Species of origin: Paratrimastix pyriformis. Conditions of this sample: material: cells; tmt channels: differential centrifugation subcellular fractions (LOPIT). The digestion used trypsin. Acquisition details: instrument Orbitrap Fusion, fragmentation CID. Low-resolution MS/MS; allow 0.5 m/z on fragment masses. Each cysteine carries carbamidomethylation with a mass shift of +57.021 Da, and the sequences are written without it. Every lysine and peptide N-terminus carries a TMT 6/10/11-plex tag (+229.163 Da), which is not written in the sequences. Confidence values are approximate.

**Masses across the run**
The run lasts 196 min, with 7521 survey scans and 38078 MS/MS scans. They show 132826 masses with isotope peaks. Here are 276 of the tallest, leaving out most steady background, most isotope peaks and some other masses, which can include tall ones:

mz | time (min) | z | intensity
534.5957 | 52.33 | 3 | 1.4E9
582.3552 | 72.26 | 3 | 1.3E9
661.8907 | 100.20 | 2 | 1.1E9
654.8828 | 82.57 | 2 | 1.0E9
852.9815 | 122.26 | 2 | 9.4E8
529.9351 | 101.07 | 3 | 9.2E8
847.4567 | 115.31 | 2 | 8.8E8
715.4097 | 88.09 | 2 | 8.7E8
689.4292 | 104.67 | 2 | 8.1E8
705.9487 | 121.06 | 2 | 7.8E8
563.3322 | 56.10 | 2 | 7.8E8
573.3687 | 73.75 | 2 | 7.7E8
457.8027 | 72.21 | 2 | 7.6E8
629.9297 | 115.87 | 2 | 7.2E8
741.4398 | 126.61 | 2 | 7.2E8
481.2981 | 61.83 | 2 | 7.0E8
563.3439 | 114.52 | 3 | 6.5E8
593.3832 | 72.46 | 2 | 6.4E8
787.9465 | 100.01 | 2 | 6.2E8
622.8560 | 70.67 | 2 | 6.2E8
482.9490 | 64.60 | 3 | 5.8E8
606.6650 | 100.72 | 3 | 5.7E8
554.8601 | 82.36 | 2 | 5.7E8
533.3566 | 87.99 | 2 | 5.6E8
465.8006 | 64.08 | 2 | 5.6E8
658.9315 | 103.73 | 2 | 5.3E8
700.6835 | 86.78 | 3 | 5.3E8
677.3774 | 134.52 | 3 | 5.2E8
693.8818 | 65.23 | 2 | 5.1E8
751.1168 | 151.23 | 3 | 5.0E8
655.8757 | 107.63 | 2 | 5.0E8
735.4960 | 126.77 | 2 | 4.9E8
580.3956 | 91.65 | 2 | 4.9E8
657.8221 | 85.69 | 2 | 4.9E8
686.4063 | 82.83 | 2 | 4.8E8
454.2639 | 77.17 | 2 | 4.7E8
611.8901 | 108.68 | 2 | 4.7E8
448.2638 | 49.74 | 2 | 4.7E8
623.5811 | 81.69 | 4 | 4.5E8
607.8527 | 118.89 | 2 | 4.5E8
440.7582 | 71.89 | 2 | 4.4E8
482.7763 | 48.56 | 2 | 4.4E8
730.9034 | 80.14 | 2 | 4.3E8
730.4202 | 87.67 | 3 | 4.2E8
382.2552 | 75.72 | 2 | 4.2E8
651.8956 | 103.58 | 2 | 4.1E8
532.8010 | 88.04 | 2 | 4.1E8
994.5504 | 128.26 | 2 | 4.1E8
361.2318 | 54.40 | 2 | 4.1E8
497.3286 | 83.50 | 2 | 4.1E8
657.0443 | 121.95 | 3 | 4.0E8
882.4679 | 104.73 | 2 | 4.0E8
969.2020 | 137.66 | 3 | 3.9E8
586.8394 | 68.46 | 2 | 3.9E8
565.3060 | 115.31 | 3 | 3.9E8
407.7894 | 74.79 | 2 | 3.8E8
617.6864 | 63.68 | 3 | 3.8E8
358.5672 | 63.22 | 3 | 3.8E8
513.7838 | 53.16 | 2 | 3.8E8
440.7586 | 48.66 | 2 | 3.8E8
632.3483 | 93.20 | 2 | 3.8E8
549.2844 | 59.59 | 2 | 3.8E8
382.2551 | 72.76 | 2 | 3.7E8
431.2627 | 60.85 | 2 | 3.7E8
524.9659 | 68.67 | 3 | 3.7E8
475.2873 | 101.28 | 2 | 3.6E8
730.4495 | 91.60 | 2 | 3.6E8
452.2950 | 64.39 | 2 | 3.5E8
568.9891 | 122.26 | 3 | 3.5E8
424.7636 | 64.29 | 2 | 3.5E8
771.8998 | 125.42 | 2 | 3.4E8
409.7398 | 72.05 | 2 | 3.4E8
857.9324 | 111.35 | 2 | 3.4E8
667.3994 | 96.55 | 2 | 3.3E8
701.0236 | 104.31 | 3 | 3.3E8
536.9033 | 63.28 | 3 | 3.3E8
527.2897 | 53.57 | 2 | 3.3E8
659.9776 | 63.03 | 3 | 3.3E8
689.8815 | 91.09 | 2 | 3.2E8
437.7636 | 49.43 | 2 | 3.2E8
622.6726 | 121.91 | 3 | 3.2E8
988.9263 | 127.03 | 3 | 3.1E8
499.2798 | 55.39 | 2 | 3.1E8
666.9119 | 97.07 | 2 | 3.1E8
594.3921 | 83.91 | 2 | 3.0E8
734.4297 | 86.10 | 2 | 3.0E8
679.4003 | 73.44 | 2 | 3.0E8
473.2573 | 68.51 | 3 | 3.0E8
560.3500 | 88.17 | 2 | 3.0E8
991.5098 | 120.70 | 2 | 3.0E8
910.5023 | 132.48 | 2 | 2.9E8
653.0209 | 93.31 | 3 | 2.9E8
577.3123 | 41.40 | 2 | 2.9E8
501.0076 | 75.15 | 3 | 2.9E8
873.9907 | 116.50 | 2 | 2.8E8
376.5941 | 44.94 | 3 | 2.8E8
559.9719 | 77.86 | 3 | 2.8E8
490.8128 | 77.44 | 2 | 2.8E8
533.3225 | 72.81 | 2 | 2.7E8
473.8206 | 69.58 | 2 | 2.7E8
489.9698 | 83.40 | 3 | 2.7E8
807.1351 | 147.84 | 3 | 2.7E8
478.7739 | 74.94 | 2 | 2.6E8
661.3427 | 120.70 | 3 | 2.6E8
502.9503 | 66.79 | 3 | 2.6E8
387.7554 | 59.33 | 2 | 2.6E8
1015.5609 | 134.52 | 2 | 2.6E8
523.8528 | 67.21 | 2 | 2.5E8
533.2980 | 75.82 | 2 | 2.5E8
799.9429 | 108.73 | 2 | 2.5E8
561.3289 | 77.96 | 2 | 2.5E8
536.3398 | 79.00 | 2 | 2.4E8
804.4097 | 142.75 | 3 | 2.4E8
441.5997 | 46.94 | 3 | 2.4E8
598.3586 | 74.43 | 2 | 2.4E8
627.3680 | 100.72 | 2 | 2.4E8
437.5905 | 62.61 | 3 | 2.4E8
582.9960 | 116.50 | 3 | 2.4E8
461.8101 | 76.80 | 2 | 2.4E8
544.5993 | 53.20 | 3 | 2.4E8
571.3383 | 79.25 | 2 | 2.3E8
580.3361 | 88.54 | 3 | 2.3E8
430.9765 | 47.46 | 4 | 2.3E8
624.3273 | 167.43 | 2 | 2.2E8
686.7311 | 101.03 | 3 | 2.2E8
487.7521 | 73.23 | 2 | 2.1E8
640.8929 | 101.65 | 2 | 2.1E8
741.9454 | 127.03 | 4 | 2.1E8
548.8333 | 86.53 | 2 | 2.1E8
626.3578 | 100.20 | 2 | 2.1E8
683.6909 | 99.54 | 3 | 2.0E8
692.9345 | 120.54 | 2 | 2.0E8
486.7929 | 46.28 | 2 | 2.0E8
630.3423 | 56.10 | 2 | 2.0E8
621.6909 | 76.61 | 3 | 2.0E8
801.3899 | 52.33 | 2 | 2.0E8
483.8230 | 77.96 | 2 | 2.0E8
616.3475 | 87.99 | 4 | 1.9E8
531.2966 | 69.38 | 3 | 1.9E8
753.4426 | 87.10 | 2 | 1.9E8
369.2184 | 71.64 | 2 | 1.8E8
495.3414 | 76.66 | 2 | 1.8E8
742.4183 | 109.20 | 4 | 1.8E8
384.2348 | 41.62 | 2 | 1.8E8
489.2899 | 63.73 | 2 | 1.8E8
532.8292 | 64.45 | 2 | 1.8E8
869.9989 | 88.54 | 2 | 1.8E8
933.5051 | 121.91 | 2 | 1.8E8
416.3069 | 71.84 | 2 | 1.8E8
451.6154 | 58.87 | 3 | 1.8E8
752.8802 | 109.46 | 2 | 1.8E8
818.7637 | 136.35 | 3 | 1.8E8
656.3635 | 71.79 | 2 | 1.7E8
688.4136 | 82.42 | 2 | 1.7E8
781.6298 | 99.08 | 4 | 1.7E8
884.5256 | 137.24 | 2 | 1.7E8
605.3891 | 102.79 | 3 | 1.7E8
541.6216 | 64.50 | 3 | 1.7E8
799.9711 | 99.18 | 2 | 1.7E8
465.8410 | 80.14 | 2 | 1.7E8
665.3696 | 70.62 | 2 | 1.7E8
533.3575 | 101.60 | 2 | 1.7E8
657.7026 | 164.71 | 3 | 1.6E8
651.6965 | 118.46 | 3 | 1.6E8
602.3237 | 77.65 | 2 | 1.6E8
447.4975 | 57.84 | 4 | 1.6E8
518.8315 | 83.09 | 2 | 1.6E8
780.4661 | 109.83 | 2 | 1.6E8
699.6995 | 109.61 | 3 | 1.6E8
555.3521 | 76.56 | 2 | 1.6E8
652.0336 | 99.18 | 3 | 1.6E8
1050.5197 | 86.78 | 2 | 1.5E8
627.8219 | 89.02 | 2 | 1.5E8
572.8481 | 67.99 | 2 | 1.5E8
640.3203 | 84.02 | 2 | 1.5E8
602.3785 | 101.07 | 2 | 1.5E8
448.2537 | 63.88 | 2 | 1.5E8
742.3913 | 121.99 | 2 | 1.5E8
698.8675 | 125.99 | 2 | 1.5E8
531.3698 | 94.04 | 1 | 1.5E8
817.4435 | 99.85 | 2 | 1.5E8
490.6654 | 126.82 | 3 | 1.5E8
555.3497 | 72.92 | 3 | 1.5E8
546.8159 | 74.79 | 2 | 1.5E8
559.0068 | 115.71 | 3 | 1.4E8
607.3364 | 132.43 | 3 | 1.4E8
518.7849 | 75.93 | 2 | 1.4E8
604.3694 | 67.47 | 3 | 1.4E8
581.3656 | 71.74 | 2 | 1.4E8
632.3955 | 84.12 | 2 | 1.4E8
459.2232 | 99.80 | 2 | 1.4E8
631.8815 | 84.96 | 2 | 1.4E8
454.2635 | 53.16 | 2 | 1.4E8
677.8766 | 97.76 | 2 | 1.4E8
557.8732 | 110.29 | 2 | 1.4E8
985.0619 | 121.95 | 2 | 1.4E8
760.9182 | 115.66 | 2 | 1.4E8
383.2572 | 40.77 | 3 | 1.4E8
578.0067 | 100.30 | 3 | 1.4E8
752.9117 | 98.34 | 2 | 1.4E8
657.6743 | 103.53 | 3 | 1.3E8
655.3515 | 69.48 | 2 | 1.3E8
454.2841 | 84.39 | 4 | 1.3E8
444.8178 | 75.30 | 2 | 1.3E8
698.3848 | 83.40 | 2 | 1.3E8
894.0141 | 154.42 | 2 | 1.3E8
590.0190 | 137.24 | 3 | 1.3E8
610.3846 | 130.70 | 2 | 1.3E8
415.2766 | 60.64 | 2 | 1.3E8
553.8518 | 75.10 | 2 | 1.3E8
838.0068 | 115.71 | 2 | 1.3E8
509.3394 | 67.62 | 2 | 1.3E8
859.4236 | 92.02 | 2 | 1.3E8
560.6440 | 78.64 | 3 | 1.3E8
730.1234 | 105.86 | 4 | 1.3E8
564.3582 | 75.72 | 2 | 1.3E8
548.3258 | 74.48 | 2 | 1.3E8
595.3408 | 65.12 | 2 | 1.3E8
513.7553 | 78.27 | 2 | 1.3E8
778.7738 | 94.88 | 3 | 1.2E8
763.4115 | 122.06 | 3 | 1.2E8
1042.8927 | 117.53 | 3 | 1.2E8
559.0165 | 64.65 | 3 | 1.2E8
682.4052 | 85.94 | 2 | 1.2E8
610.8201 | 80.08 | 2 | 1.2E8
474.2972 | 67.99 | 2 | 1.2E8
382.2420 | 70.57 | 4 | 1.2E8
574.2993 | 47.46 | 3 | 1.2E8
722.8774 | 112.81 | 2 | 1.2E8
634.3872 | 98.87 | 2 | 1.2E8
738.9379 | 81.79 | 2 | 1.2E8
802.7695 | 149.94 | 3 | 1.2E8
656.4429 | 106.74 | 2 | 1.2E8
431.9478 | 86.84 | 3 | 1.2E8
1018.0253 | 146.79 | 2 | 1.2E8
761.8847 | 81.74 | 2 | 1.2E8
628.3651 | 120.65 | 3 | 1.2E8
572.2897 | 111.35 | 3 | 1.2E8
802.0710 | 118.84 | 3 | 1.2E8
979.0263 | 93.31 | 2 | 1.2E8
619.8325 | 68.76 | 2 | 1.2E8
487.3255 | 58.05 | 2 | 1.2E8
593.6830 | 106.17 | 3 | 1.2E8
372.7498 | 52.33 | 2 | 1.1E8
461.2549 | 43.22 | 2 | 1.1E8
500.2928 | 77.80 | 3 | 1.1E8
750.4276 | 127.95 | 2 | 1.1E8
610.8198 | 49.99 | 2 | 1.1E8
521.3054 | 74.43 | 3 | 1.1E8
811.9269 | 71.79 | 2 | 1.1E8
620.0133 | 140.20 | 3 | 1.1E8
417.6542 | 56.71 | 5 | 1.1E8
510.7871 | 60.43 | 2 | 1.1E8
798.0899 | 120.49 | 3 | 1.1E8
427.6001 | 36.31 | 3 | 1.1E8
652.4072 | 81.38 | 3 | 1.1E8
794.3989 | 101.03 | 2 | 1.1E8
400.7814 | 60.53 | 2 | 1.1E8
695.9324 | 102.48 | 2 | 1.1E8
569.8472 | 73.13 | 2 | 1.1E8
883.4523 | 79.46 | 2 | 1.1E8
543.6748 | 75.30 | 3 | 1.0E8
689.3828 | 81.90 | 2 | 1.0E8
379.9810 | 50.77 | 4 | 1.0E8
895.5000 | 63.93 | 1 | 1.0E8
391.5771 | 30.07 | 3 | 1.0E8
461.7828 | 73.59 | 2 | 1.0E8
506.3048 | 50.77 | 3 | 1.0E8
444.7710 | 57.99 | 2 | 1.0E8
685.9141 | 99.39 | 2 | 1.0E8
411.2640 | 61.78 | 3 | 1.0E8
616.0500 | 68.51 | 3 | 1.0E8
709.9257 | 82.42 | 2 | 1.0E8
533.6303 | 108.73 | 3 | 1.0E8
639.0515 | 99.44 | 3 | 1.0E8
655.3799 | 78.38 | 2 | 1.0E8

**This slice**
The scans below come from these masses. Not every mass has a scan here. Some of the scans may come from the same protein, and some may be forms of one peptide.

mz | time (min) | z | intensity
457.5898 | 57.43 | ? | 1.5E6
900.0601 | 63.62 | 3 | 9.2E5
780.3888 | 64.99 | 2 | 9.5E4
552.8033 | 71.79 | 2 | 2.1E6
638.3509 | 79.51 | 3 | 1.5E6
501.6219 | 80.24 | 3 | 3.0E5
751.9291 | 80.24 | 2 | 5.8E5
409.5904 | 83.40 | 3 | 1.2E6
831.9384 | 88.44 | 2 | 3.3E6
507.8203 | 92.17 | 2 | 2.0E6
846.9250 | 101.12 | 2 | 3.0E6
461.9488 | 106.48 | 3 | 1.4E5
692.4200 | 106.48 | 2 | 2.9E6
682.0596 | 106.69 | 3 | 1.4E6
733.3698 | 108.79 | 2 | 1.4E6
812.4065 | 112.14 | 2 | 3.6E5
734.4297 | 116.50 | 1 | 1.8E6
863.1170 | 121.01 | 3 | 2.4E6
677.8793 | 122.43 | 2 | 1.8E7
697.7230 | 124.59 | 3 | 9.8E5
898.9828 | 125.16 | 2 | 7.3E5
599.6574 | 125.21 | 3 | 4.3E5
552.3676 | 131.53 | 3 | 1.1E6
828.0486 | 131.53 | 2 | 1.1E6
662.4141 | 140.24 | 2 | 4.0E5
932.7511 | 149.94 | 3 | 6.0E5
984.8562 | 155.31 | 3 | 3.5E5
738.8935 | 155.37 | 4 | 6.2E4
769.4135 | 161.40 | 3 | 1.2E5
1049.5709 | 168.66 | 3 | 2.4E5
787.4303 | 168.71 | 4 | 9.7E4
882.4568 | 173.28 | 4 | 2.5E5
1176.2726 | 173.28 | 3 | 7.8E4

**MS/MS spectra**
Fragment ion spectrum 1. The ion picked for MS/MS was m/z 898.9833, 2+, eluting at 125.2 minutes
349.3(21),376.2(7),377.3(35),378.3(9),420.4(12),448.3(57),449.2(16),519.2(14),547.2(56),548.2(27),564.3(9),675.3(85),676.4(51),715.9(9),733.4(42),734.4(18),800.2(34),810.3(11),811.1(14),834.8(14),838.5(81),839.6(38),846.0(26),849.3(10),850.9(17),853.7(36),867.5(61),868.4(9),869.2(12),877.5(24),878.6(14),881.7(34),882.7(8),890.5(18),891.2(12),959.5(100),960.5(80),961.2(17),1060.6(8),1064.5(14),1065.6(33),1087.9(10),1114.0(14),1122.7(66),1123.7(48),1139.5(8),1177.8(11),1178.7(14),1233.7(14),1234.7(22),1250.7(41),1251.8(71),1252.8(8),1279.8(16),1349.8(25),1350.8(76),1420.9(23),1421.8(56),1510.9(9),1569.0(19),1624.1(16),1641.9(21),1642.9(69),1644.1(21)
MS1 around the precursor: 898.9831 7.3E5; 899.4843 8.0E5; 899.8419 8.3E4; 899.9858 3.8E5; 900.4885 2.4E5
Marked peaks: 519.2 -> y4; 733.4 -> y6; 959.5 -> y8; 1122.7 -> y9; 1250.7 -> y10; 1420.9 -> y12; 377.3 -> b1; 547.2 -> b3; 838.5 -> b5; 1064.5 -> b7; 1177.8 -> b8; 1233.7 -> y10-NH3; 349.3 -> a1; 420.4 -> a2; 448.3 -> y3 or b2; 675.3 -> y11++ or b4; 1349.8 -> b10 or y11; 378.3 -> b1 iso1; 548.2 -> b3 iso1; 734.4 -> y6 iso1; 839.6 -> b5 iso1; 1123.7 -> y9 iso1
Candidate peptides:
  FAVQYPELTACLR: almost certain

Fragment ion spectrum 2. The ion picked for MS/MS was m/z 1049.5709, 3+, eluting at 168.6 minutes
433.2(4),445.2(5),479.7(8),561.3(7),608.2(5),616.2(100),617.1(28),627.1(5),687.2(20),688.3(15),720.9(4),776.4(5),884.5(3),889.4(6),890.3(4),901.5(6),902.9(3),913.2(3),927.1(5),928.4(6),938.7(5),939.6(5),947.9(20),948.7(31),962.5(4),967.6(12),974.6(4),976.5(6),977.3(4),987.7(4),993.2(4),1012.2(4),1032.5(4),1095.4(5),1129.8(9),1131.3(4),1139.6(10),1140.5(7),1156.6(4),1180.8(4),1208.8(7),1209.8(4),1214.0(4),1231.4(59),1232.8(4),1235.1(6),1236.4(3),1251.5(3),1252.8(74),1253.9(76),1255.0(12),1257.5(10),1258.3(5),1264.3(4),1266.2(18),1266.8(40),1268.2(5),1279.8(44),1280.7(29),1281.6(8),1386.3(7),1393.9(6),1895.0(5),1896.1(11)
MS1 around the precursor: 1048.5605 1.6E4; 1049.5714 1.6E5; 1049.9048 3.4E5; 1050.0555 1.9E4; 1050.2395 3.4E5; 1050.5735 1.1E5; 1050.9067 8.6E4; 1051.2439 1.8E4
Marked peaks: 616.2 -> y5; 687.2 -> y6; 928.4 -> y8; 1156.6 -> y10; 1895.0 -> y17; 947.9 -> y17++; 1129.8 -> y20++; 776.4 -> b5; 889.4 -> b6; 976.5 -> b7; 1139.6 -> b8; 1252.8 -> b9; 1266.2 -> b21++; 617.1 -> y5 iso1; 890.3 -> b6 iso1; 1140.5 -> b8 iso1
Candidate peptides:
  SFLAQLSYLPPTTQTIVEQLAPSEQR: highly likely

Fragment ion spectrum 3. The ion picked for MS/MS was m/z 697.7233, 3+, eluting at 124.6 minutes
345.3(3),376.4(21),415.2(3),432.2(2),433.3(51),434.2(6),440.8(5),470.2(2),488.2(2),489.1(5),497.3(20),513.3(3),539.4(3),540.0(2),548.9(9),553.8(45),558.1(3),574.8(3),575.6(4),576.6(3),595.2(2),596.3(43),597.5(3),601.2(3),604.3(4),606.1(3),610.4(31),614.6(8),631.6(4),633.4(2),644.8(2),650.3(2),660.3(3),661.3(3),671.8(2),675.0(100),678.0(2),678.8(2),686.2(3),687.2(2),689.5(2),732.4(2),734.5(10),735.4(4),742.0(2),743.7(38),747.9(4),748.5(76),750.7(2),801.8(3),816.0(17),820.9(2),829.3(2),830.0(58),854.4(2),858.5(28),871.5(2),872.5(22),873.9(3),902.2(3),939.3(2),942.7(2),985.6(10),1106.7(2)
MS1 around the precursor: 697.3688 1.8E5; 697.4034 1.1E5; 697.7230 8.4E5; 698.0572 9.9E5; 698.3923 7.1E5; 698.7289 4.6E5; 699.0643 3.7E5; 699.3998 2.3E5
Marked peaks: 376.4 -> y1; 433.3 -> y2; 596.3 -> y3; 743.7 -> y4; 872.5 -> y5; 985.6 -> y6; 345.3 -> b1; 513.3 -> b3; 650.3 -> b4; 497.3 -> b7++; 1106.7 -> b8; 553.8 -> b8++; 610.4 -> b9++; 675.0 -> b10++; 748.5 -> b11++; 830.0 -> b12++; 858.5 -> b13++; 734.5 -> b5-NH3; 434.2 -> y2 iso1; 597.5 -> y3 iso1; 735.4 -> b5-NH3 iso1
Candidate peptides:
  DPAHTELLLEFYGK: almost certain

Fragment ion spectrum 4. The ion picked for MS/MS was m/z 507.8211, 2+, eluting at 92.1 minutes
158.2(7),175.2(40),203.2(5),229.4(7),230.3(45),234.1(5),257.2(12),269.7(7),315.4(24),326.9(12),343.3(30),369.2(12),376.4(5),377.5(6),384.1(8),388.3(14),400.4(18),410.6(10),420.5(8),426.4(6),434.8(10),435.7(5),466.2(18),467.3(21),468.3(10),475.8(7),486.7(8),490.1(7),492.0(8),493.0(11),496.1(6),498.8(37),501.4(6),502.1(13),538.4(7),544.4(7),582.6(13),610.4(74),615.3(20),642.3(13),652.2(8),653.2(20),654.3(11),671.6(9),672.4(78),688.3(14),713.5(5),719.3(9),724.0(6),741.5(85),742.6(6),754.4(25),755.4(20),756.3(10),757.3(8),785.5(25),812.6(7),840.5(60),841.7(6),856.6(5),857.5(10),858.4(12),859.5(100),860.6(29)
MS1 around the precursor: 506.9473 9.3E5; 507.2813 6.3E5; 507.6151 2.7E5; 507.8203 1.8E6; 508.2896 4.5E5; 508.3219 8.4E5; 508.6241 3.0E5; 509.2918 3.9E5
Marked peaks: 175.2 -> y1; 615.3 -> y5; 672.4 -> y6; 343.3 -> b1; 400.4 -> b2; 610.4 -> b4; 741.5 -> b5; 840.5 -> b6; 257.2 -> y2-NH3; 501.4 -> y4-NH3; 315.4 -> a1; 713.5 -> a5; 812.6 -> a6; 498.8 -> prec-H2O++; 742.6 -> b5 iso1; 841.7 -> b6 iso1
Candidate peptides:
  LGPIMVR: more likely than not

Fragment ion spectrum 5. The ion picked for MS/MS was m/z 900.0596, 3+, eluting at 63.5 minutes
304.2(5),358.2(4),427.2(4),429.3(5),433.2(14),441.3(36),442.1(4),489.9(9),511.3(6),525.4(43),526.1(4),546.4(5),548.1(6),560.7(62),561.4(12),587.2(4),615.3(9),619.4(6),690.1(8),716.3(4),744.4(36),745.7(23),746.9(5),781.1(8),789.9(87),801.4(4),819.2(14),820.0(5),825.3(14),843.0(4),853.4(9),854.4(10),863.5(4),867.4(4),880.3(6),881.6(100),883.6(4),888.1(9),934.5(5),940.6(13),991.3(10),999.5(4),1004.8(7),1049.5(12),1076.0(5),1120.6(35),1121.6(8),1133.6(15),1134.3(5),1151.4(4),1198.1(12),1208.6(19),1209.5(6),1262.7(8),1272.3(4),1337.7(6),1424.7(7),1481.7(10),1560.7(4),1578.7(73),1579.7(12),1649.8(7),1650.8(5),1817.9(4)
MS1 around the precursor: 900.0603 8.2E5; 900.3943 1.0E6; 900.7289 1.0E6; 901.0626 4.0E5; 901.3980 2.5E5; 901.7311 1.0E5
Marked peaks: 304.2 -> y2; 433.2 -> y3; 548.1 -> y4; 619.4 -> y5; 690.1 -> y6; 819.2 -> y7; 934.5 -> y8; 991.3 -> y9; 1151.4 -> y10; 1208.6 -> y11; 1337.7 -> y12; 1424.7 -> y13; 1481.7 -> y14; 1578.7 -> y15; 789.9 -> y15++; 1649.8 -> y16; 825.3 -> y16++; 1817.9 -> y18; 358.2 -> b1; 429.3 -> b2; 615.3 -> b3; 744.4 -> b4; 881.6 -> b5; 441.3 -> b5++; 489.9 -> b6++; 1049.5 -> b7; 525.4 -> b7++; 1120.6 -> b8; 560.7 -> b8++; 745.7 -> b12++; 854.4 -> b14++; 940.6 -> b16++; 1076.0 -> b19++; 1133.6 -> b20++; 1198.1 -> b21++; 1262.7 -> b22++; 801.4 -> y7-H2O; 863.5 -> b5-H2O; 853.4 -> a5; 1121.6 -> b8 iso1; 1209.5 -> y11 iso1; 1579.7 -> y15 iso1; 1650.8 -> y16 iso1
Candidate peptides:
  QAWEHPAAPGSEGCGDEAADEER: almost certain

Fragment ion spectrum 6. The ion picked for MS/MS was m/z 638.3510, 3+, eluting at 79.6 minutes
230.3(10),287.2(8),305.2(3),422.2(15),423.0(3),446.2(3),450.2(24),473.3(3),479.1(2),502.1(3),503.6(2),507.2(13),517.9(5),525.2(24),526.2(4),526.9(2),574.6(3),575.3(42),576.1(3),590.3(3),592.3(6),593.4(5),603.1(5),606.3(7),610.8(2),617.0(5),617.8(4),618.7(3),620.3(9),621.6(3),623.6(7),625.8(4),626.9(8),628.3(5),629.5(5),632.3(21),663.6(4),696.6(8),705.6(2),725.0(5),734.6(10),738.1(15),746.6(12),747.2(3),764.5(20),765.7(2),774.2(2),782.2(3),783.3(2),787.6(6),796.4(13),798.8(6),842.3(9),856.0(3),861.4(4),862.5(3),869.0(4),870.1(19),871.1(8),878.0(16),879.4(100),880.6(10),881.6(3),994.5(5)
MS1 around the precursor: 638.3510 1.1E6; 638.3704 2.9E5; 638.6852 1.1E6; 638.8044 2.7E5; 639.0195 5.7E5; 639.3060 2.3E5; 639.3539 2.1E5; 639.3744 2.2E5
Marked peaks: 764.5 -> y6; 879.4 -> y7; 734.6 -> y11++; 446.2 -> b2; 590.3 -> b4; 517.9 -> b6++; 575.3 -> b7++; 796.4 -> b11++; 870.1 -> b12++; 305.2 -> y2-NH3; 738.1 -> b10-H2O++; 632.3 -> prec-H2O+++
Candidate peptides:
  SEGSSKDELTVFR: almost certain

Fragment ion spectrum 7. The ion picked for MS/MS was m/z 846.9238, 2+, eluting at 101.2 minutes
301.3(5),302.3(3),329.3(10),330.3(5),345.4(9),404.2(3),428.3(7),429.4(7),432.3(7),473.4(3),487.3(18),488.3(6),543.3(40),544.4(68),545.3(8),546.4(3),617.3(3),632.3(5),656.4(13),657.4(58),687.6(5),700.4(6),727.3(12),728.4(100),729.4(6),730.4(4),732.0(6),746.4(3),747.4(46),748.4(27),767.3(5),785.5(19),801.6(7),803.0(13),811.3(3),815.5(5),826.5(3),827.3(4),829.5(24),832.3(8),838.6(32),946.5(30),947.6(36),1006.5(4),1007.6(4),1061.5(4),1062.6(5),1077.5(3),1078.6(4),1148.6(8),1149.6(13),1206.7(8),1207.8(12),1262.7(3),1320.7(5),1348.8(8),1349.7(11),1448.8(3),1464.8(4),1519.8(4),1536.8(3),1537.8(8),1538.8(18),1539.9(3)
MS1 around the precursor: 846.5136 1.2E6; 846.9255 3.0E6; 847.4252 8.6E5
Marked peaks: 487.3 -> y4; 687.6 -> y6; 946.5 -> y8; 1061.5 -> y9; 1148.6 -> y10; 1348.8 -> y12; 345.4 -> b1; 432.3 -> b2; 632.3 -> b4; 747.4 -> b5; 1006.5 -> b7; 1077.5 -> b8; 1206.7 -> b9; 404.2 -> a2; 488.3 -> y4 iso1; 748.4 -> b5 iso1
Candidate peptides:
  DSLSDVCAELQAR: almost certain

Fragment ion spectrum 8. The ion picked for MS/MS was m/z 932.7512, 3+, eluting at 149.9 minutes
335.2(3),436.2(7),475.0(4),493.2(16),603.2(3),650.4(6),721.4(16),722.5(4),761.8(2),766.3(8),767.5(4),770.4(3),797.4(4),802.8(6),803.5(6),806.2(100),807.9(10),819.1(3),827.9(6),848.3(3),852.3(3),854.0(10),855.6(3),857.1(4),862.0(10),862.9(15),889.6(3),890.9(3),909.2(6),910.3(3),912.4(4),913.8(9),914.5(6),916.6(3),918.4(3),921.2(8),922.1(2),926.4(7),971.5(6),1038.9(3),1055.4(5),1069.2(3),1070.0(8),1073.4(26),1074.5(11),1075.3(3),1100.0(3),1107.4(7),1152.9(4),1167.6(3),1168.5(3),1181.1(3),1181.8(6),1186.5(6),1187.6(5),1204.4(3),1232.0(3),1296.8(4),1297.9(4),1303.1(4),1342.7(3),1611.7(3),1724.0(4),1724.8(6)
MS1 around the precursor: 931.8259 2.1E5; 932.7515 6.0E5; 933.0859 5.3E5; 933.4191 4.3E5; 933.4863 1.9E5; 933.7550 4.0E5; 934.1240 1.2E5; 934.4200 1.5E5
Marked peaks: 335.2 -> y2; 436.2 -> y3; 493.2 -> y4; 766.3 -> y6; 926.4 -> y7; 1073.4 -> y8; 1186.5 -> y9; 650.4 -> b3; 721.4 -> b4; 1167.6 -> b8; 770.4 -> b11++; 806.2 -> b12++; 862.9 -> b13++; 1181.1 -> b18++; 1055.4 -> y8-H2O; 1168.5 -> y9-H2O; 1611.7 -> y13-H2O; 722.5 -> b4 iso1; 1074.5 -> y8 iso1; 1187.6 -> y9 iso1
Candidate peptides:
  AYWAPDSFEENAIFCCLGTCR: almost certain

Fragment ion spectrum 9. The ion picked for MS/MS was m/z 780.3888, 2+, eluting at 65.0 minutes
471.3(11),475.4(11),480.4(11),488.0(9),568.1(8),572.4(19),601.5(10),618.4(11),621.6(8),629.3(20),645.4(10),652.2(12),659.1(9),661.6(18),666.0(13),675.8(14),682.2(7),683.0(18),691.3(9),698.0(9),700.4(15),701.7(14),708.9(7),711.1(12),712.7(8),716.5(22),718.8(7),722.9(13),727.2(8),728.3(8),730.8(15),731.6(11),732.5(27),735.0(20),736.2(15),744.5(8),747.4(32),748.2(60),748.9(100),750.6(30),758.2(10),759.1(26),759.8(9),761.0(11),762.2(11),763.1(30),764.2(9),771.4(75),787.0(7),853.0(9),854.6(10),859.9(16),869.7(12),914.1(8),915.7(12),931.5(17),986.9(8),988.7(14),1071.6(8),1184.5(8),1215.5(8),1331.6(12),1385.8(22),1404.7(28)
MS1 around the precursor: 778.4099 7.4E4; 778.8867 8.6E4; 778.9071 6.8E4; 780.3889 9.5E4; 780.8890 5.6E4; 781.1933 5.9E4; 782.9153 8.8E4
Marked peaks: 629.3 -> y5; 1215.5 -> y10; 572.4 -> b3; 931.5 -> b6; 700.4 -> b4 or y6; 771.4 -> prec-H2O++
Candidate peptides:
  DVQQCAPEIDR: almost certain

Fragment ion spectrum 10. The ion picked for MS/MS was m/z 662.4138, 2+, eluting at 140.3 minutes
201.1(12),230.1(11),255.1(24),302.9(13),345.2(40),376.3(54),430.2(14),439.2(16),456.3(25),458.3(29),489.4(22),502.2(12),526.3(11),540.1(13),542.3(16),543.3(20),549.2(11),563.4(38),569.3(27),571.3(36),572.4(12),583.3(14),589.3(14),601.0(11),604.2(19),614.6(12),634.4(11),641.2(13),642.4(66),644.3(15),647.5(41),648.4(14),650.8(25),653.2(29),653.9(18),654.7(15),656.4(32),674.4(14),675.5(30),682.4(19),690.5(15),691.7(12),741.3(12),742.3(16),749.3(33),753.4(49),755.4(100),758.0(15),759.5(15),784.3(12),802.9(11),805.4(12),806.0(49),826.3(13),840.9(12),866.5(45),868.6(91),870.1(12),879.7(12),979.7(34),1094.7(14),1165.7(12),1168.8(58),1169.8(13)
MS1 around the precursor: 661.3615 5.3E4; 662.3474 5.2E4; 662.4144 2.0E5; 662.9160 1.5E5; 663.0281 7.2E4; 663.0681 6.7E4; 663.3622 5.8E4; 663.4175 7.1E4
Marked peaks: 456.3 -> y4; 569.3 -> y5; 682.4 -> y6; 753.4 -> y7; 866.5 -> y8; 979.7 -> y9; 345.2 -> b1; 458.3 -> b2; 571.3 -> b3; 642.4 -> b4; 755.4 -> b5; 868.6 -> b6; 255.1 -> y2-NH3; 439.2 -> y4-NH3; 543.3 -> a3; 572.4 -> b3 iso1
Candidate peptides:
  DLLALLPSPR: almost certain

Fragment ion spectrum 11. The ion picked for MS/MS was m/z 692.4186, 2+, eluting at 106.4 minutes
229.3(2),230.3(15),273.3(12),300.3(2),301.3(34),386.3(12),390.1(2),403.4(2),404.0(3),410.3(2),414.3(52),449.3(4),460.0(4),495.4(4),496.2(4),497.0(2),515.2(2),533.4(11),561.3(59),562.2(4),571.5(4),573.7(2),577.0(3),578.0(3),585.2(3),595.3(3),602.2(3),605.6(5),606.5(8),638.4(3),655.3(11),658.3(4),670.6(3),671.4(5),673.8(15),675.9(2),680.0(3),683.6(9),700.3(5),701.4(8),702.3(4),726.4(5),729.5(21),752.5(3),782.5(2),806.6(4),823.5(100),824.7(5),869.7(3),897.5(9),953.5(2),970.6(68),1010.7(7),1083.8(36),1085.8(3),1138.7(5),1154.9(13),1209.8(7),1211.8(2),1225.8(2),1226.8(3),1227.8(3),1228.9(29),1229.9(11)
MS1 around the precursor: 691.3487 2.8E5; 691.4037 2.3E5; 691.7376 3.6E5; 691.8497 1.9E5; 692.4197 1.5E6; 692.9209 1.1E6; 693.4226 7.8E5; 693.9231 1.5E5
Marked peaks: 655.3 -> y6; 726.4 -> y7; 823.5 -> y8; 970.6 -> y9; 1083.8 -> y10; 301.3 -> b1; 414.3 -> b2; 561.3 -> b3; 658.3 -> b4; 729.5 -> b5; 897.5 -> b7; 1010.7 -> b8; 1138.7 -> b9; 1209.8 -> b10; 638.4 -> y6-NH3; 806.6 -> y8-NH3; 273.3 -> a1; 386.3 -> a2; 533.4 -> a3; 869.7 -> a7; 683.6 -> prec-H2O++; 562.2 -> b3 iso1
Candidate peptides:
  AIFPAPALQAR: almost certain

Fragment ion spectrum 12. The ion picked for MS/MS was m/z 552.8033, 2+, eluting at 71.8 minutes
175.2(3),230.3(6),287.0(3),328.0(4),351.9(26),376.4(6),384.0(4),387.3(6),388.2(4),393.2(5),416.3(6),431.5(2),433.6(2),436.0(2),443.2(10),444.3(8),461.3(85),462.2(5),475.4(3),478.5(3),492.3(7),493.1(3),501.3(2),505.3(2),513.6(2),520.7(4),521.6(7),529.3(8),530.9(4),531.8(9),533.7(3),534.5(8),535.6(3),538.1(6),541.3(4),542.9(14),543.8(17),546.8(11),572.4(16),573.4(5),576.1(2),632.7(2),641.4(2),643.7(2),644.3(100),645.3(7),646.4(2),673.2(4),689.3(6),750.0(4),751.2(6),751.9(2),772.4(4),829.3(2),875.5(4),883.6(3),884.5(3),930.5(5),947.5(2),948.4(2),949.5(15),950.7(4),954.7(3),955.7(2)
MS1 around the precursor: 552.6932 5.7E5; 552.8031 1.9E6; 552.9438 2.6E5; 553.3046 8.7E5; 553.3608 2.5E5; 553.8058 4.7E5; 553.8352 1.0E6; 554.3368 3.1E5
Marked peaks: 175.2 -> y1; 461.3 -> y4; 689.3 -> y6; 416.3 -> b1; 529.3 -> b2; 644.3 -> b3; 772.4 -> b4; 930.5 -> b6; 443.2 -> y4-H2O; 501.3 -> a2; 543.8 -> prec-H2O++; 462.2 -> y4 iso1; 645.3 -> b3 iso1
Candidate peptides:
  WLDQGTR: highly likely

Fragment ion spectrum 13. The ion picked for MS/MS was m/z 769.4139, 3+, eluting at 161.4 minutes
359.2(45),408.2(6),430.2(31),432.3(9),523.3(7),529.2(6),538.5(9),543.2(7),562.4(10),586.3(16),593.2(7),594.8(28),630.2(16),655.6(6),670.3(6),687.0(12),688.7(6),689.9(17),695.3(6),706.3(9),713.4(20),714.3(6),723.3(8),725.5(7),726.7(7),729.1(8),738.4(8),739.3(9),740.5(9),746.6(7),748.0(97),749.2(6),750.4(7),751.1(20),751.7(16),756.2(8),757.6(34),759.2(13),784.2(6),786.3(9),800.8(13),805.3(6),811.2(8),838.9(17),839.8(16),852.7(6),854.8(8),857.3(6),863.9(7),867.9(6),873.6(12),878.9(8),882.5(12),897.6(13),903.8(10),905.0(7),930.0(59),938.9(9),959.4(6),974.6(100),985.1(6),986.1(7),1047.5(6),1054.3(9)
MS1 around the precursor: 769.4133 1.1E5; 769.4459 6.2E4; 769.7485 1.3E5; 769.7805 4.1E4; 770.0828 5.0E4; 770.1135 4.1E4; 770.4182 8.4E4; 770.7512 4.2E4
Marked peaks: 430.2 -> y4; 543.2 -> y5; 630.2 -> y6; 759.2 -> y7; 897.6 -> b7; 838.9 -> b13++; 882.5 -> b14++; 938.9 -> b15++; 873.6 -> b14-H2O++; 930.0 -> b15-H2O++; 359.2 -> y3 or b1; 974.6 -> y18++ or b16++
Candidate peptides:
  EGAPSILFFDQIESLAPSR: highly likely

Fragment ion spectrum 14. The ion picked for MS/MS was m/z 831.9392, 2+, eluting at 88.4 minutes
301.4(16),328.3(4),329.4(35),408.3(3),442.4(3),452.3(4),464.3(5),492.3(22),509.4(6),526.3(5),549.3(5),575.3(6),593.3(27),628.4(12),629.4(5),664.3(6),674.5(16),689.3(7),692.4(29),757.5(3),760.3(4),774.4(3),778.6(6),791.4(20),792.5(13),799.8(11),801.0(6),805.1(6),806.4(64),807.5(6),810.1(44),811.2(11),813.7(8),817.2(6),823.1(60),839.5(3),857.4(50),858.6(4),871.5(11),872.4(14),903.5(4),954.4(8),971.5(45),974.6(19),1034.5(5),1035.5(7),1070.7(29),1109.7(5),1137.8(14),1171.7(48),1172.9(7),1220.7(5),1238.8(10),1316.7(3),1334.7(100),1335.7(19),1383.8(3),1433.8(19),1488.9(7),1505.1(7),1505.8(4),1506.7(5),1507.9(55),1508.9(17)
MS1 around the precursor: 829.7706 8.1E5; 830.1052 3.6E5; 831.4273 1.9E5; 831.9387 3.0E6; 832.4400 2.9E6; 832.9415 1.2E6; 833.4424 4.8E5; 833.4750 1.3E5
Marked peaks: 526.3 -> y4; 689.3 -> y5; 760.3 -> y6; 857.4 -> y7; 971.5 -> y8; 1070.7 -> y9; 1171.7 -> y10; 1334.7 -> y11; 329.4 -> b1; 492.3 -> b2; 593.3 -> b3; 692.4 -> b4; 806.4 -> b5; 903.5 -> b6; 974.6 -> b7; 1137.8 -> b8; 1238.8 -> b9; 1488.9 -> b11; 408.3 -> y3-NH3; 509.4 -> y4-NH3; 839.5 -> y7-H2O; 954.4 -> y8-NH3; 1316.7 -> y11-H2O; 575.3 -> b3-H2O; 674.5 -> b4-H2O; 1220.7 -> b9-H2O; 1383.8 -> b10-H2O; 301.4 -> a1; 464.3 -> a2; 778.6 -> a5; 1109.7 -> a8; 823.1 -> prec-H2O++; 807.5 -> b5 iso1; 858.6 -> y7 iso1; 1172.9 -> y10 iso1; 1335.7 -> y11 iso1
Candidate peptides:
  VYTVNPAYTYSR: almost certain

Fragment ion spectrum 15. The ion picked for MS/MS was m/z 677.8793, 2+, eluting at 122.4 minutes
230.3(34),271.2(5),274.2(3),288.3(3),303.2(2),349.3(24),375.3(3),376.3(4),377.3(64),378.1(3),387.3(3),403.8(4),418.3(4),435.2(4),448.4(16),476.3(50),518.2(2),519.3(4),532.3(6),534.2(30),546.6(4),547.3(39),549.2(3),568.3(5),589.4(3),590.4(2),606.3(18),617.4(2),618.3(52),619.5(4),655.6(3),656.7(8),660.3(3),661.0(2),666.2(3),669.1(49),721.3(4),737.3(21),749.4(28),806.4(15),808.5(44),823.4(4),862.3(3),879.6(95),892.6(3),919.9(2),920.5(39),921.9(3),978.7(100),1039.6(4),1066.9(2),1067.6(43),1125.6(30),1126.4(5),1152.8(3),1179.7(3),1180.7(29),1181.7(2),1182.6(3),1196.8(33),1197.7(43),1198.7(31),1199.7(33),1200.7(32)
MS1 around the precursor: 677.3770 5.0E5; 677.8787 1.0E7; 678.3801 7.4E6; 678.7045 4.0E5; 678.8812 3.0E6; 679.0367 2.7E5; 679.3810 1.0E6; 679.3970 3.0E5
Marked peaks: 288.3 -> y2; 435.2 -> y3; 549.2 -> y4; 606.3 -> y5; 737.3 -> y6; 808.5 -> y7; 879.6 -> y8; 978.7 -> y9; 377.3 -> b1; 476.3 -> b2; 547.3 -> b3; 618.3 -> b4; 749.4 -> b5; 806.4 -> b6; 920.5 -> b7; 1067.6 -> b8; 1180.7 -> b9; 271.2 -> y2-NH3; 418.3 -> y3-NH3; 532.3 -> y4-NH3; 589.4 -> y5-NH3; 349.3 -> a1; 448.4 -> a2; 519.3 -> a3; 892.6 -> a7; 1039.6 -> a8; 1152.8 -> a9; 669.1 -> prec-H2O++; 378.1 -> b1 iso1; 619.5 -> b4 iso1; 1181.7 -> b9 iso1
Candidate peptides:
  FVAAMGNFIR: almost certain

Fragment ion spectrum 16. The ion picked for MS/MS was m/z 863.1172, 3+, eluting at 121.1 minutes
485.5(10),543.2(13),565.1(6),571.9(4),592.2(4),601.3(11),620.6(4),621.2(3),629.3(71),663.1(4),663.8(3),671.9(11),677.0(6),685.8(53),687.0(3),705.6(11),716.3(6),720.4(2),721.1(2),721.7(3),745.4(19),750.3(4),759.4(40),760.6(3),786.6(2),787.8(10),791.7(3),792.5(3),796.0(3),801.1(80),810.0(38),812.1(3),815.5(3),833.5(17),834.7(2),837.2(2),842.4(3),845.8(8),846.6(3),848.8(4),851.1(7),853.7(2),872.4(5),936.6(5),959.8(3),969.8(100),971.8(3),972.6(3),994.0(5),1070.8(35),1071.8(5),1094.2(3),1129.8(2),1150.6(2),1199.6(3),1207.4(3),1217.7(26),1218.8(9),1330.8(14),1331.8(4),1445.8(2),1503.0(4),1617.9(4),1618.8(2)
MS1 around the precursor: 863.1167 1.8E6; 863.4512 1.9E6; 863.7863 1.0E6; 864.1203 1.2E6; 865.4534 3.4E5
Marked peaks: 601.3 -> y5; 716.3 -> y6; 872.4 -> y8; 969.8 -> y9; 485.5 -> y9++; 1070.8 -> y10; 1217.7 -> y11; 1330.8 -> y12; 1445.8 -> y13; 1503.0 -> y14; 1617.9 -> y15; 705.6 -> b4; 833.5 -> b5; 543.2 -> b7++; 571.9 -> b8++; 629.3 -> b9++; 685.8 -> b10++; 759.4 -> b11++; 936.6 -> b15++; 994.0 -> b16++; 1094.2 -> b18++; 1150.6 -> b19++; 1207.4 -> b20++; 834.7 -> b5 iso1; 1071.8 -> y10 iso1; 1218.8 -> y11 iso1; 1331.8 -> y12 iso1
Candidate peptides:
  AYQLQHDGDLFTPGVDAELIR: almost certain

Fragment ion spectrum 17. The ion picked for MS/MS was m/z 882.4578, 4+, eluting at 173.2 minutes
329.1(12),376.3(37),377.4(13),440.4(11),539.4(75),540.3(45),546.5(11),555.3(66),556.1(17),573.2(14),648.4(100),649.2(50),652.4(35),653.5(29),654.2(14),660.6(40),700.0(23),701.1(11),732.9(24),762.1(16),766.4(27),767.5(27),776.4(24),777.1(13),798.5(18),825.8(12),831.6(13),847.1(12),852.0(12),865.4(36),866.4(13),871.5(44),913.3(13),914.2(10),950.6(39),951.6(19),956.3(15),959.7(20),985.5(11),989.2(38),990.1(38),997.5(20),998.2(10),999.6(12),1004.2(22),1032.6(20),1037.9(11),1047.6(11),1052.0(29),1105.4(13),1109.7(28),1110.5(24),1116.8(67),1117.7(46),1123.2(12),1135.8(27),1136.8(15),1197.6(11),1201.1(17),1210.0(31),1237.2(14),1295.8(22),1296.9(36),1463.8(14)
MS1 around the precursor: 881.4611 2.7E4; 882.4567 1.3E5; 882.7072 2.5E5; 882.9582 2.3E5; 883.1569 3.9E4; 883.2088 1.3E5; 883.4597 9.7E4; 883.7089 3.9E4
Marked peaks: 376.3 -> y1; 539.4 -> y2; 652.4 -> y3; 1109.7 -> y7; 555.3 -> y7++; 660.6 -> y9++; 989.2 -> y15++; 1032.6 -> y16++; 1116.8 -> y18++; 766.4 -> b4; 950.6 -> b6; 1135.8 -> b8; 1295.8 -> b9; 648.4 -> b9++; 1463.8 -> b11; 1210.0 -> b20++; 377.4 -> y1 iso1; 951.6 -> b6 iso1; 1110.5 -> y7 iso1; 1136.8 -> b8 iso1
Candidate peptides:
  FLYLLAGQCPASPDNESDPLPSCLLYK: almost certain

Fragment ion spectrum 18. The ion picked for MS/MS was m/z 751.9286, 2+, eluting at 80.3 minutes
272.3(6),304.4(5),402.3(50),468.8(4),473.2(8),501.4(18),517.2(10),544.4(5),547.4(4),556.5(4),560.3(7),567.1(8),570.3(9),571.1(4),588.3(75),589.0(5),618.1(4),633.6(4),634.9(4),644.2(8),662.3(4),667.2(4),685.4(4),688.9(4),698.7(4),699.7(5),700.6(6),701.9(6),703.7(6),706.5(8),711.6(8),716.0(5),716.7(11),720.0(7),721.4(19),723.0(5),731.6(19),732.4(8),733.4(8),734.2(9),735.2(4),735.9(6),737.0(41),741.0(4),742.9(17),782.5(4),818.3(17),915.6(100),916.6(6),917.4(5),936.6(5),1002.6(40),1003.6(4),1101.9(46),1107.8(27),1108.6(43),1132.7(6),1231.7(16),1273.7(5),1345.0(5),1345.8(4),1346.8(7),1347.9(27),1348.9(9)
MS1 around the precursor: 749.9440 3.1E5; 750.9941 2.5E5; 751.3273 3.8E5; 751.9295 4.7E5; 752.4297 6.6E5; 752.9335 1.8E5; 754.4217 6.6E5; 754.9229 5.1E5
Marked peaks: 272.3 -> y2; 721.4 -> y7; 818.3 -> y8; 915.6 -> y9; 1002.6 -> y10; 1101.9 -> y11; 402.3 -> b2; 501.4 -> b3; 588.3 -> b4; 685.4 -> b5; 782.5 -> b6; 936.6 -> b8; 1132.7 -> b10; 1231.7 -> b11; 570.3 -> b4-H2O; 473.2 -> a3; 560.3 -> a4; 742.9 -> prec-H2O++; 571.1 -> b4-H2O iso1; 916.6 -> y9 iso1; 1003.6 -> y10 iso1
Candidate peptides:
  GDVSPPPGPVVPR: highly likely

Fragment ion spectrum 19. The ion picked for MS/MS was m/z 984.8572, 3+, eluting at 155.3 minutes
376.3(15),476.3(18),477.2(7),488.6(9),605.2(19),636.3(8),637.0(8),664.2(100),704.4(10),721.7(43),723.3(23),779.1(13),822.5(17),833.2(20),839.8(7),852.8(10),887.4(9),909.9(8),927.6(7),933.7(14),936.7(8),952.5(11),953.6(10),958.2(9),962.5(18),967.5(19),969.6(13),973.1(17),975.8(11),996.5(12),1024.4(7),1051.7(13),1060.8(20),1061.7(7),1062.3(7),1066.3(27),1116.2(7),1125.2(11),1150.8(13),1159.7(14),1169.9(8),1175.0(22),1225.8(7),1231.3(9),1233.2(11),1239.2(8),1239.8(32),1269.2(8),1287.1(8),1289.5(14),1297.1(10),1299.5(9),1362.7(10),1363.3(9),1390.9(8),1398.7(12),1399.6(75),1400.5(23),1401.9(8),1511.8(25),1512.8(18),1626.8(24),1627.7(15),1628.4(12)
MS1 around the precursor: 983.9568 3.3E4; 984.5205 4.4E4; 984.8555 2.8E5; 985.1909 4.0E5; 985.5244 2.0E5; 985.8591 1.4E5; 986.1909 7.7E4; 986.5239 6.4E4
Marked peaks: 376.3 -> y1; 636.3 -> y3; 723.3 -> y4; 822.5 -> y5; 969.6 -> y6; 664.2 -> y7++; 721.7 -> y8++; 779.1 -> y9++; 852.8 -> y10++; 996.5 -> y13++; 1060.8 -> y14++; 1125.2 -> y15++; 1175.0 -> y16++; 1239.2 -> y17++; 1297.1 -> y18++; 476.3 -> b2; 605.2 -> b3; 704.4 -> b4; 833.2 -> b5; 962.5 -> b6; 1511.8 -> b11; 1626.8 -> b12; 1066.3 -> b14++; 1289.5 -> b18++; 1051.7 -> y14-H2O++; 952.5 -> y12++ or y6-NH3; 477.2 -> b2 iso1; 1512.8 -> b11 iso1; 1627.7 -> b12 iso1
Candidate peptides:
  MDEVEESSLFDDKFVSFLK: almost certain

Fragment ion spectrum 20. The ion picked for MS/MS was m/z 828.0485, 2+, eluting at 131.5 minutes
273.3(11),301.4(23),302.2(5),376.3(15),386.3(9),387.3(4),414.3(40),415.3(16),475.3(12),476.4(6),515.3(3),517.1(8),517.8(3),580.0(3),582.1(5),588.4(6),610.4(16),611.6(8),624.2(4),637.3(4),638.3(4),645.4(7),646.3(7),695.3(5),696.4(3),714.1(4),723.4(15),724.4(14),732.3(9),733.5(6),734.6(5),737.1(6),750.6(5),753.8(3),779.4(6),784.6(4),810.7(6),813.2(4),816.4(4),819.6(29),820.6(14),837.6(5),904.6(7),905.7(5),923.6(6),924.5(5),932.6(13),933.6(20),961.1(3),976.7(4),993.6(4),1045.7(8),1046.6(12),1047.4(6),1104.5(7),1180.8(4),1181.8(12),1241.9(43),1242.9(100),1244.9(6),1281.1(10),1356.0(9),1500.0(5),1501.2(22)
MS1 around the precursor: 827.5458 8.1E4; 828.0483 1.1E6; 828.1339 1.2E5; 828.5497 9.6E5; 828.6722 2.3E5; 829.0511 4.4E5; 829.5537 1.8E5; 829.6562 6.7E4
Marked peaks: 376.3 -> y1; 475.3 -> y2; 588.4 -> y3; 645.4 -> y4; 732.3 -> y5; 819.6 -> y6; 932.6 -> y7; 1045.7 -> y8; 1241.9 -> y10; 301.4 -> b1; 414.3 -> b2; 610.4 -> b4; 723.4 -> b5; 923.6 -> b7; 1180.8 -> b10; 273.3 -> a1; 386.3 -> a2; 611.6 -> b4 iso1; 820.6 -> y6 iso1
Candidate peptides:
  ALPVIISSGIVK: almost certain

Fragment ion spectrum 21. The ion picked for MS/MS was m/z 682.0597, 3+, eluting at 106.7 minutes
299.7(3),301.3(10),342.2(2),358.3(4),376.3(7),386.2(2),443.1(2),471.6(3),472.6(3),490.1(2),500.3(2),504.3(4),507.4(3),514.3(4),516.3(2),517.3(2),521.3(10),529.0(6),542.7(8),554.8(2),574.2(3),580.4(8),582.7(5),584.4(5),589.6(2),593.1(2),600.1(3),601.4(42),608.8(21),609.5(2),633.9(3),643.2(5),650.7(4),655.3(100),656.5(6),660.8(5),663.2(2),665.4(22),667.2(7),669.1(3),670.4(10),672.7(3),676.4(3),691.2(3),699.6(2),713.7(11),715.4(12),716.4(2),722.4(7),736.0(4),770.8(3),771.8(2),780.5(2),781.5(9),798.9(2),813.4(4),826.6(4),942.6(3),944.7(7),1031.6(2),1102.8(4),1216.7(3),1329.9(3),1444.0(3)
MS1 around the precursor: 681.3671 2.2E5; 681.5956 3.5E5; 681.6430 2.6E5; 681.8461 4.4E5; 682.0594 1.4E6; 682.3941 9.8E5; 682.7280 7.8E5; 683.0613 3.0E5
Marked peaks: 376.3 -> y1; 504.3 -> y2; 601.4 -> y3; 301.3 -> y3++; 715.4 -> y4; 942.6 -> y7; 944.7 -> b6; 1031.6 -> b7; 1102.8 -> b8; 580.4 -> b9++; 1216.7 -> b10; 608.8 -> b10++; 1329.9 -> b11; 665.4 -> b11++; 713.7 -> b12-H2O++; 542.7 -> b8-H2O++ or y9-NH3++; 716.4 -> y4 iso1
Candidate peptides:
  QILTQMSAGGLNPQK: almost certain

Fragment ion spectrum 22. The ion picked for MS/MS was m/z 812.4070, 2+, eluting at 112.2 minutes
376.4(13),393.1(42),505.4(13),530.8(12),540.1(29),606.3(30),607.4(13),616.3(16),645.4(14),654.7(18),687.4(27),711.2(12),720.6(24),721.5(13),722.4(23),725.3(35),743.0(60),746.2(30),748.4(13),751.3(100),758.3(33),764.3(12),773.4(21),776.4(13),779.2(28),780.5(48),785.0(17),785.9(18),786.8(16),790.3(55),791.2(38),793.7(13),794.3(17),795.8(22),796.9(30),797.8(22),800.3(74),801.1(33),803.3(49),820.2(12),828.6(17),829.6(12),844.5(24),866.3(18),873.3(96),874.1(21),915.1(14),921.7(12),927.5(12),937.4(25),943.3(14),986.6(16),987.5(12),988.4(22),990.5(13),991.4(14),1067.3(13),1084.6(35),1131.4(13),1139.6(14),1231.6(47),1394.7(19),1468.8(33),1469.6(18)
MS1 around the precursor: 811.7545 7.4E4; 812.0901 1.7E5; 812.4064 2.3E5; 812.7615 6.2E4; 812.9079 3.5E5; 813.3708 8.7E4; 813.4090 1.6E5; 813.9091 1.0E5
Marked peaks: 751.3 -> y6; 376.4 -> y6++; 866.3 -> y7; 937.4 -> y8; 1084.6 -> y9; 1231.6 -> y10; 616.3 -> y10++; 393.1 -> b1; 540.1 -> b2; 687.4 -> b3; 758.3 -> b4; 873.3 -> b5; 1067.3 -> y9-NH3; 803.3 -> prec-H2O++
Candidate peptides:
  YFFADCTTLTR: almost certain

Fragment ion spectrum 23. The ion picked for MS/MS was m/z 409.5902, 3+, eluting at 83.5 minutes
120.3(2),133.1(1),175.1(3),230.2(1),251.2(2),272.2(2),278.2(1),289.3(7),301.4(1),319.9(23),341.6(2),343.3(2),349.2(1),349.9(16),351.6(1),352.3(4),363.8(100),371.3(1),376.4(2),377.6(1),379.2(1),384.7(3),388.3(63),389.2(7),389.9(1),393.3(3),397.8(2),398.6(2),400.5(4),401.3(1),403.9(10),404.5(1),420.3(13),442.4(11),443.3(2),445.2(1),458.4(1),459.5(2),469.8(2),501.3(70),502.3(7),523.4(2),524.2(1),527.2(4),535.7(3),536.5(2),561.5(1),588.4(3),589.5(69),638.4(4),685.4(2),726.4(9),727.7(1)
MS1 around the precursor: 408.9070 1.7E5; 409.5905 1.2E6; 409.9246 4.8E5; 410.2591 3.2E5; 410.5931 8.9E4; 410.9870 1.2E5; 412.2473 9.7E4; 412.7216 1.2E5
Marked peaks: 175.1 -> y1; 289.3 -> y2; 388.3 -> y3; 501.3 -> y4; 638.4 -> y5; 319.9 -> y5++; 393.3 -> y6++; 442.4 -> b2; 589.5 -> b3; 726.4 -> b4; 363.8 -> b4++; 420.3 -> b5++; 469.8 -> b6++; 527.2 -> b7++; 272.2 -> y2-NH3; 403.9 -> prec-H2O+++; 389.2 -> y3 iso1; 443.3 -> b2 iso1; 502.3 -> y4 iso1
Candidate peptides:
  IVFHIVNR: almost certain

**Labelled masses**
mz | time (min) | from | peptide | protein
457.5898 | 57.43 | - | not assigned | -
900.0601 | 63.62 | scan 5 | QAWEHPAAPGSEGCGDEAADEER | HECT E3 ubiquitin ligase (A0ABQ8UTH5)
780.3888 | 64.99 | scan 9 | DVQQCAPEIDR | HECT E3 ubiquitin ligase (A0ABQ8UTH5)
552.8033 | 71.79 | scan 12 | WLDQGTR | HECT E3 ubiquitin ligase (A0ABQ8UTH5)
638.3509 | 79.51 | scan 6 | SEGSSKDELTVFR | HECT E3 ubiquitin ligase (A0ABQ8UTH5)
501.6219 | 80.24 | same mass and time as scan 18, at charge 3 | GDVSPPPGPVVPR | HECT E3 ubiquitin ligase (A0ABQ8UTH5)
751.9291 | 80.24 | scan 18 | GDVSPPPGPVVPR | HECT E3 ubiquitin ligase (A0ABQ8UTH5)
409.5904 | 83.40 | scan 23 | IVFHIVNR | HECT E3 ubiquitin ligase (A0ABQ8UTH5)
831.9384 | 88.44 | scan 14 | VYTVNPAYTYSR | HECT E3 ubiquitin ligase (A0ABQ8UTH5)
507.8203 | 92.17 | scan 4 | LGPIMVR (uncertain) | HECT E3 ubiquitin ligase (A0ABQ8UTH5), if the peptide is right
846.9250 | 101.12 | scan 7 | DSLSDVCAELQAR | HECT E3 ubiquitin ligase (A0ABQ8UTH5)
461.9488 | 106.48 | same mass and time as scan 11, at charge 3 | AIFPAPALQAR | HECT E3 ubiquitin ligase (A0ABQ8UTH5)
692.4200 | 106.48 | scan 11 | AIFPAPALQAR | HECT E3 ubiquitin ligase (A0ABQ8UTH5)
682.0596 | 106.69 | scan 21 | QILTQMSAGGLNPQK | HECT E3 ubiquitin ligase (A0ABQ8UTH5)
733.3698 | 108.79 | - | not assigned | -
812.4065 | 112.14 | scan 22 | YFFADCTTLTR | HECT E3 ubiquitin ligase (A0ABQ8UTH5)
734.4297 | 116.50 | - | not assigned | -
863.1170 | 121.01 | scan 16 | AYQLQHDGDLFTPGVDAELIR | HECT E3 ubiquitin ligase (A0ABQ8UTH5)
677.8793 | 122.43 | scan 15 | FVAAMGNFIR | HECT E3 ubiquitin ligase (A0ABQ8UTH5)
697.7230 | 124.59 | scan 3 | DPAHTELLLEFYGK | HECT E3 ubiquitin ligase (A0ABQ8UTH5)
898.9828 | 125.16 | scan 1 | FAVQYPELTACLR | HECT E3 ubiquitin ligase (A0ABQ8UTH5)
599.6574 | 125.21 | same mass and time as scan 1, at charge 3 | FAVQYPELTACLR | HECT E3 ubiquitin ligase (A0ABQ8UTH5)
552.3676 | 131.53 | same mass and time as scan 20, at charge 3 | ALPVIISSGIVK | HECT E3 ubiquitin ligase (A0ABQ8UTH5)
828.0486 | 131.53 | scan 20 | ALPVIISSGIVK | HECT E3 ubiquitin ligase (A0ABQ8UTH5)
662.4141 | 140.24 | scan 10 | DLLALLPSPR | HECT E3 ubiquitin ligase (A0ABQ8UTH5)
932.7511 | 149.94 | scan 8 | AYWAPDSFEENAIFCCLGTCR | HECT E3 ubiquitin ligase (A0ABQ8UTH5)
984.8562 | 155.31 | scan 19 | MDEVEESSLFDDKFVSFLK | HECT E3 ubiquitin ligase (A0ABQ8UTH5)
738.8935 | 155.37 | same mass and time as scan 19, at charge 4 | MDEVEESSLFDDKFVSFLK | HECT E3 ubiquitin ligase (A0ABQ8UTH5)
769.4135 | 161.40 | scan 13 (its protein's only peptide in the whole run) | EGAPSILFFDQIESLAPSR | Cell division cycle protein 48 (A0ABQ8UV45) (rests on one peptide)
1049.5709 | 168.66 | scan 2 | SFLAQLSYLPPTTQTIVEQLAPSEQR | HECT E3 ubiquitin ligase (A0ABQ8UTH5)
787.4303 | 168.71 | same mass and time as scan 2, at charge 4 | SFLAQLSYLPPTTQTIVEQLAPSEQR | HECT E3 ubiquitin ligase (A0ABQ8UTH5)
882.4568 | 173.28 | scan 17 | FLYLLAGQCPASPDNESDPLPSCLLYK | HECT E3 ubiquitin ligase (A0ABQ8UTH5)
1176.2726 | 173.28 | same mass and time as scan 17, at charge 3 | FLYLLAGQCPASPDNESDPLPSCLLYK | HECT E3 ubiquitin ligase (A0ABQ8UTH5)

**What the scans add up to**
- Scans 1, 2, 3, 5, 6, 7, 8, 9, 10, 11, 12, 14, 15, 16, 17, 18, 19, 20, 21, 22 and 23: 21 peptides of HECT E3 ubiquitin ligase (PAPYR_1323, A0ABQ8UTH5). These scans cover residues 16-34, 298-309, 393-419, 896-921, 1006-1016, 1221-1231, 1606-1618, 1718-1727, 1920-1926, 2344-2354, 2387-2407, 2422-2429, 2565-2576, 2669-2681, 3728-3750, 3831-3844, 4215-4235, 4312-4324, 4467-4479 and 4901-4925 of its 5162 residues. Scan 4 may belong here too.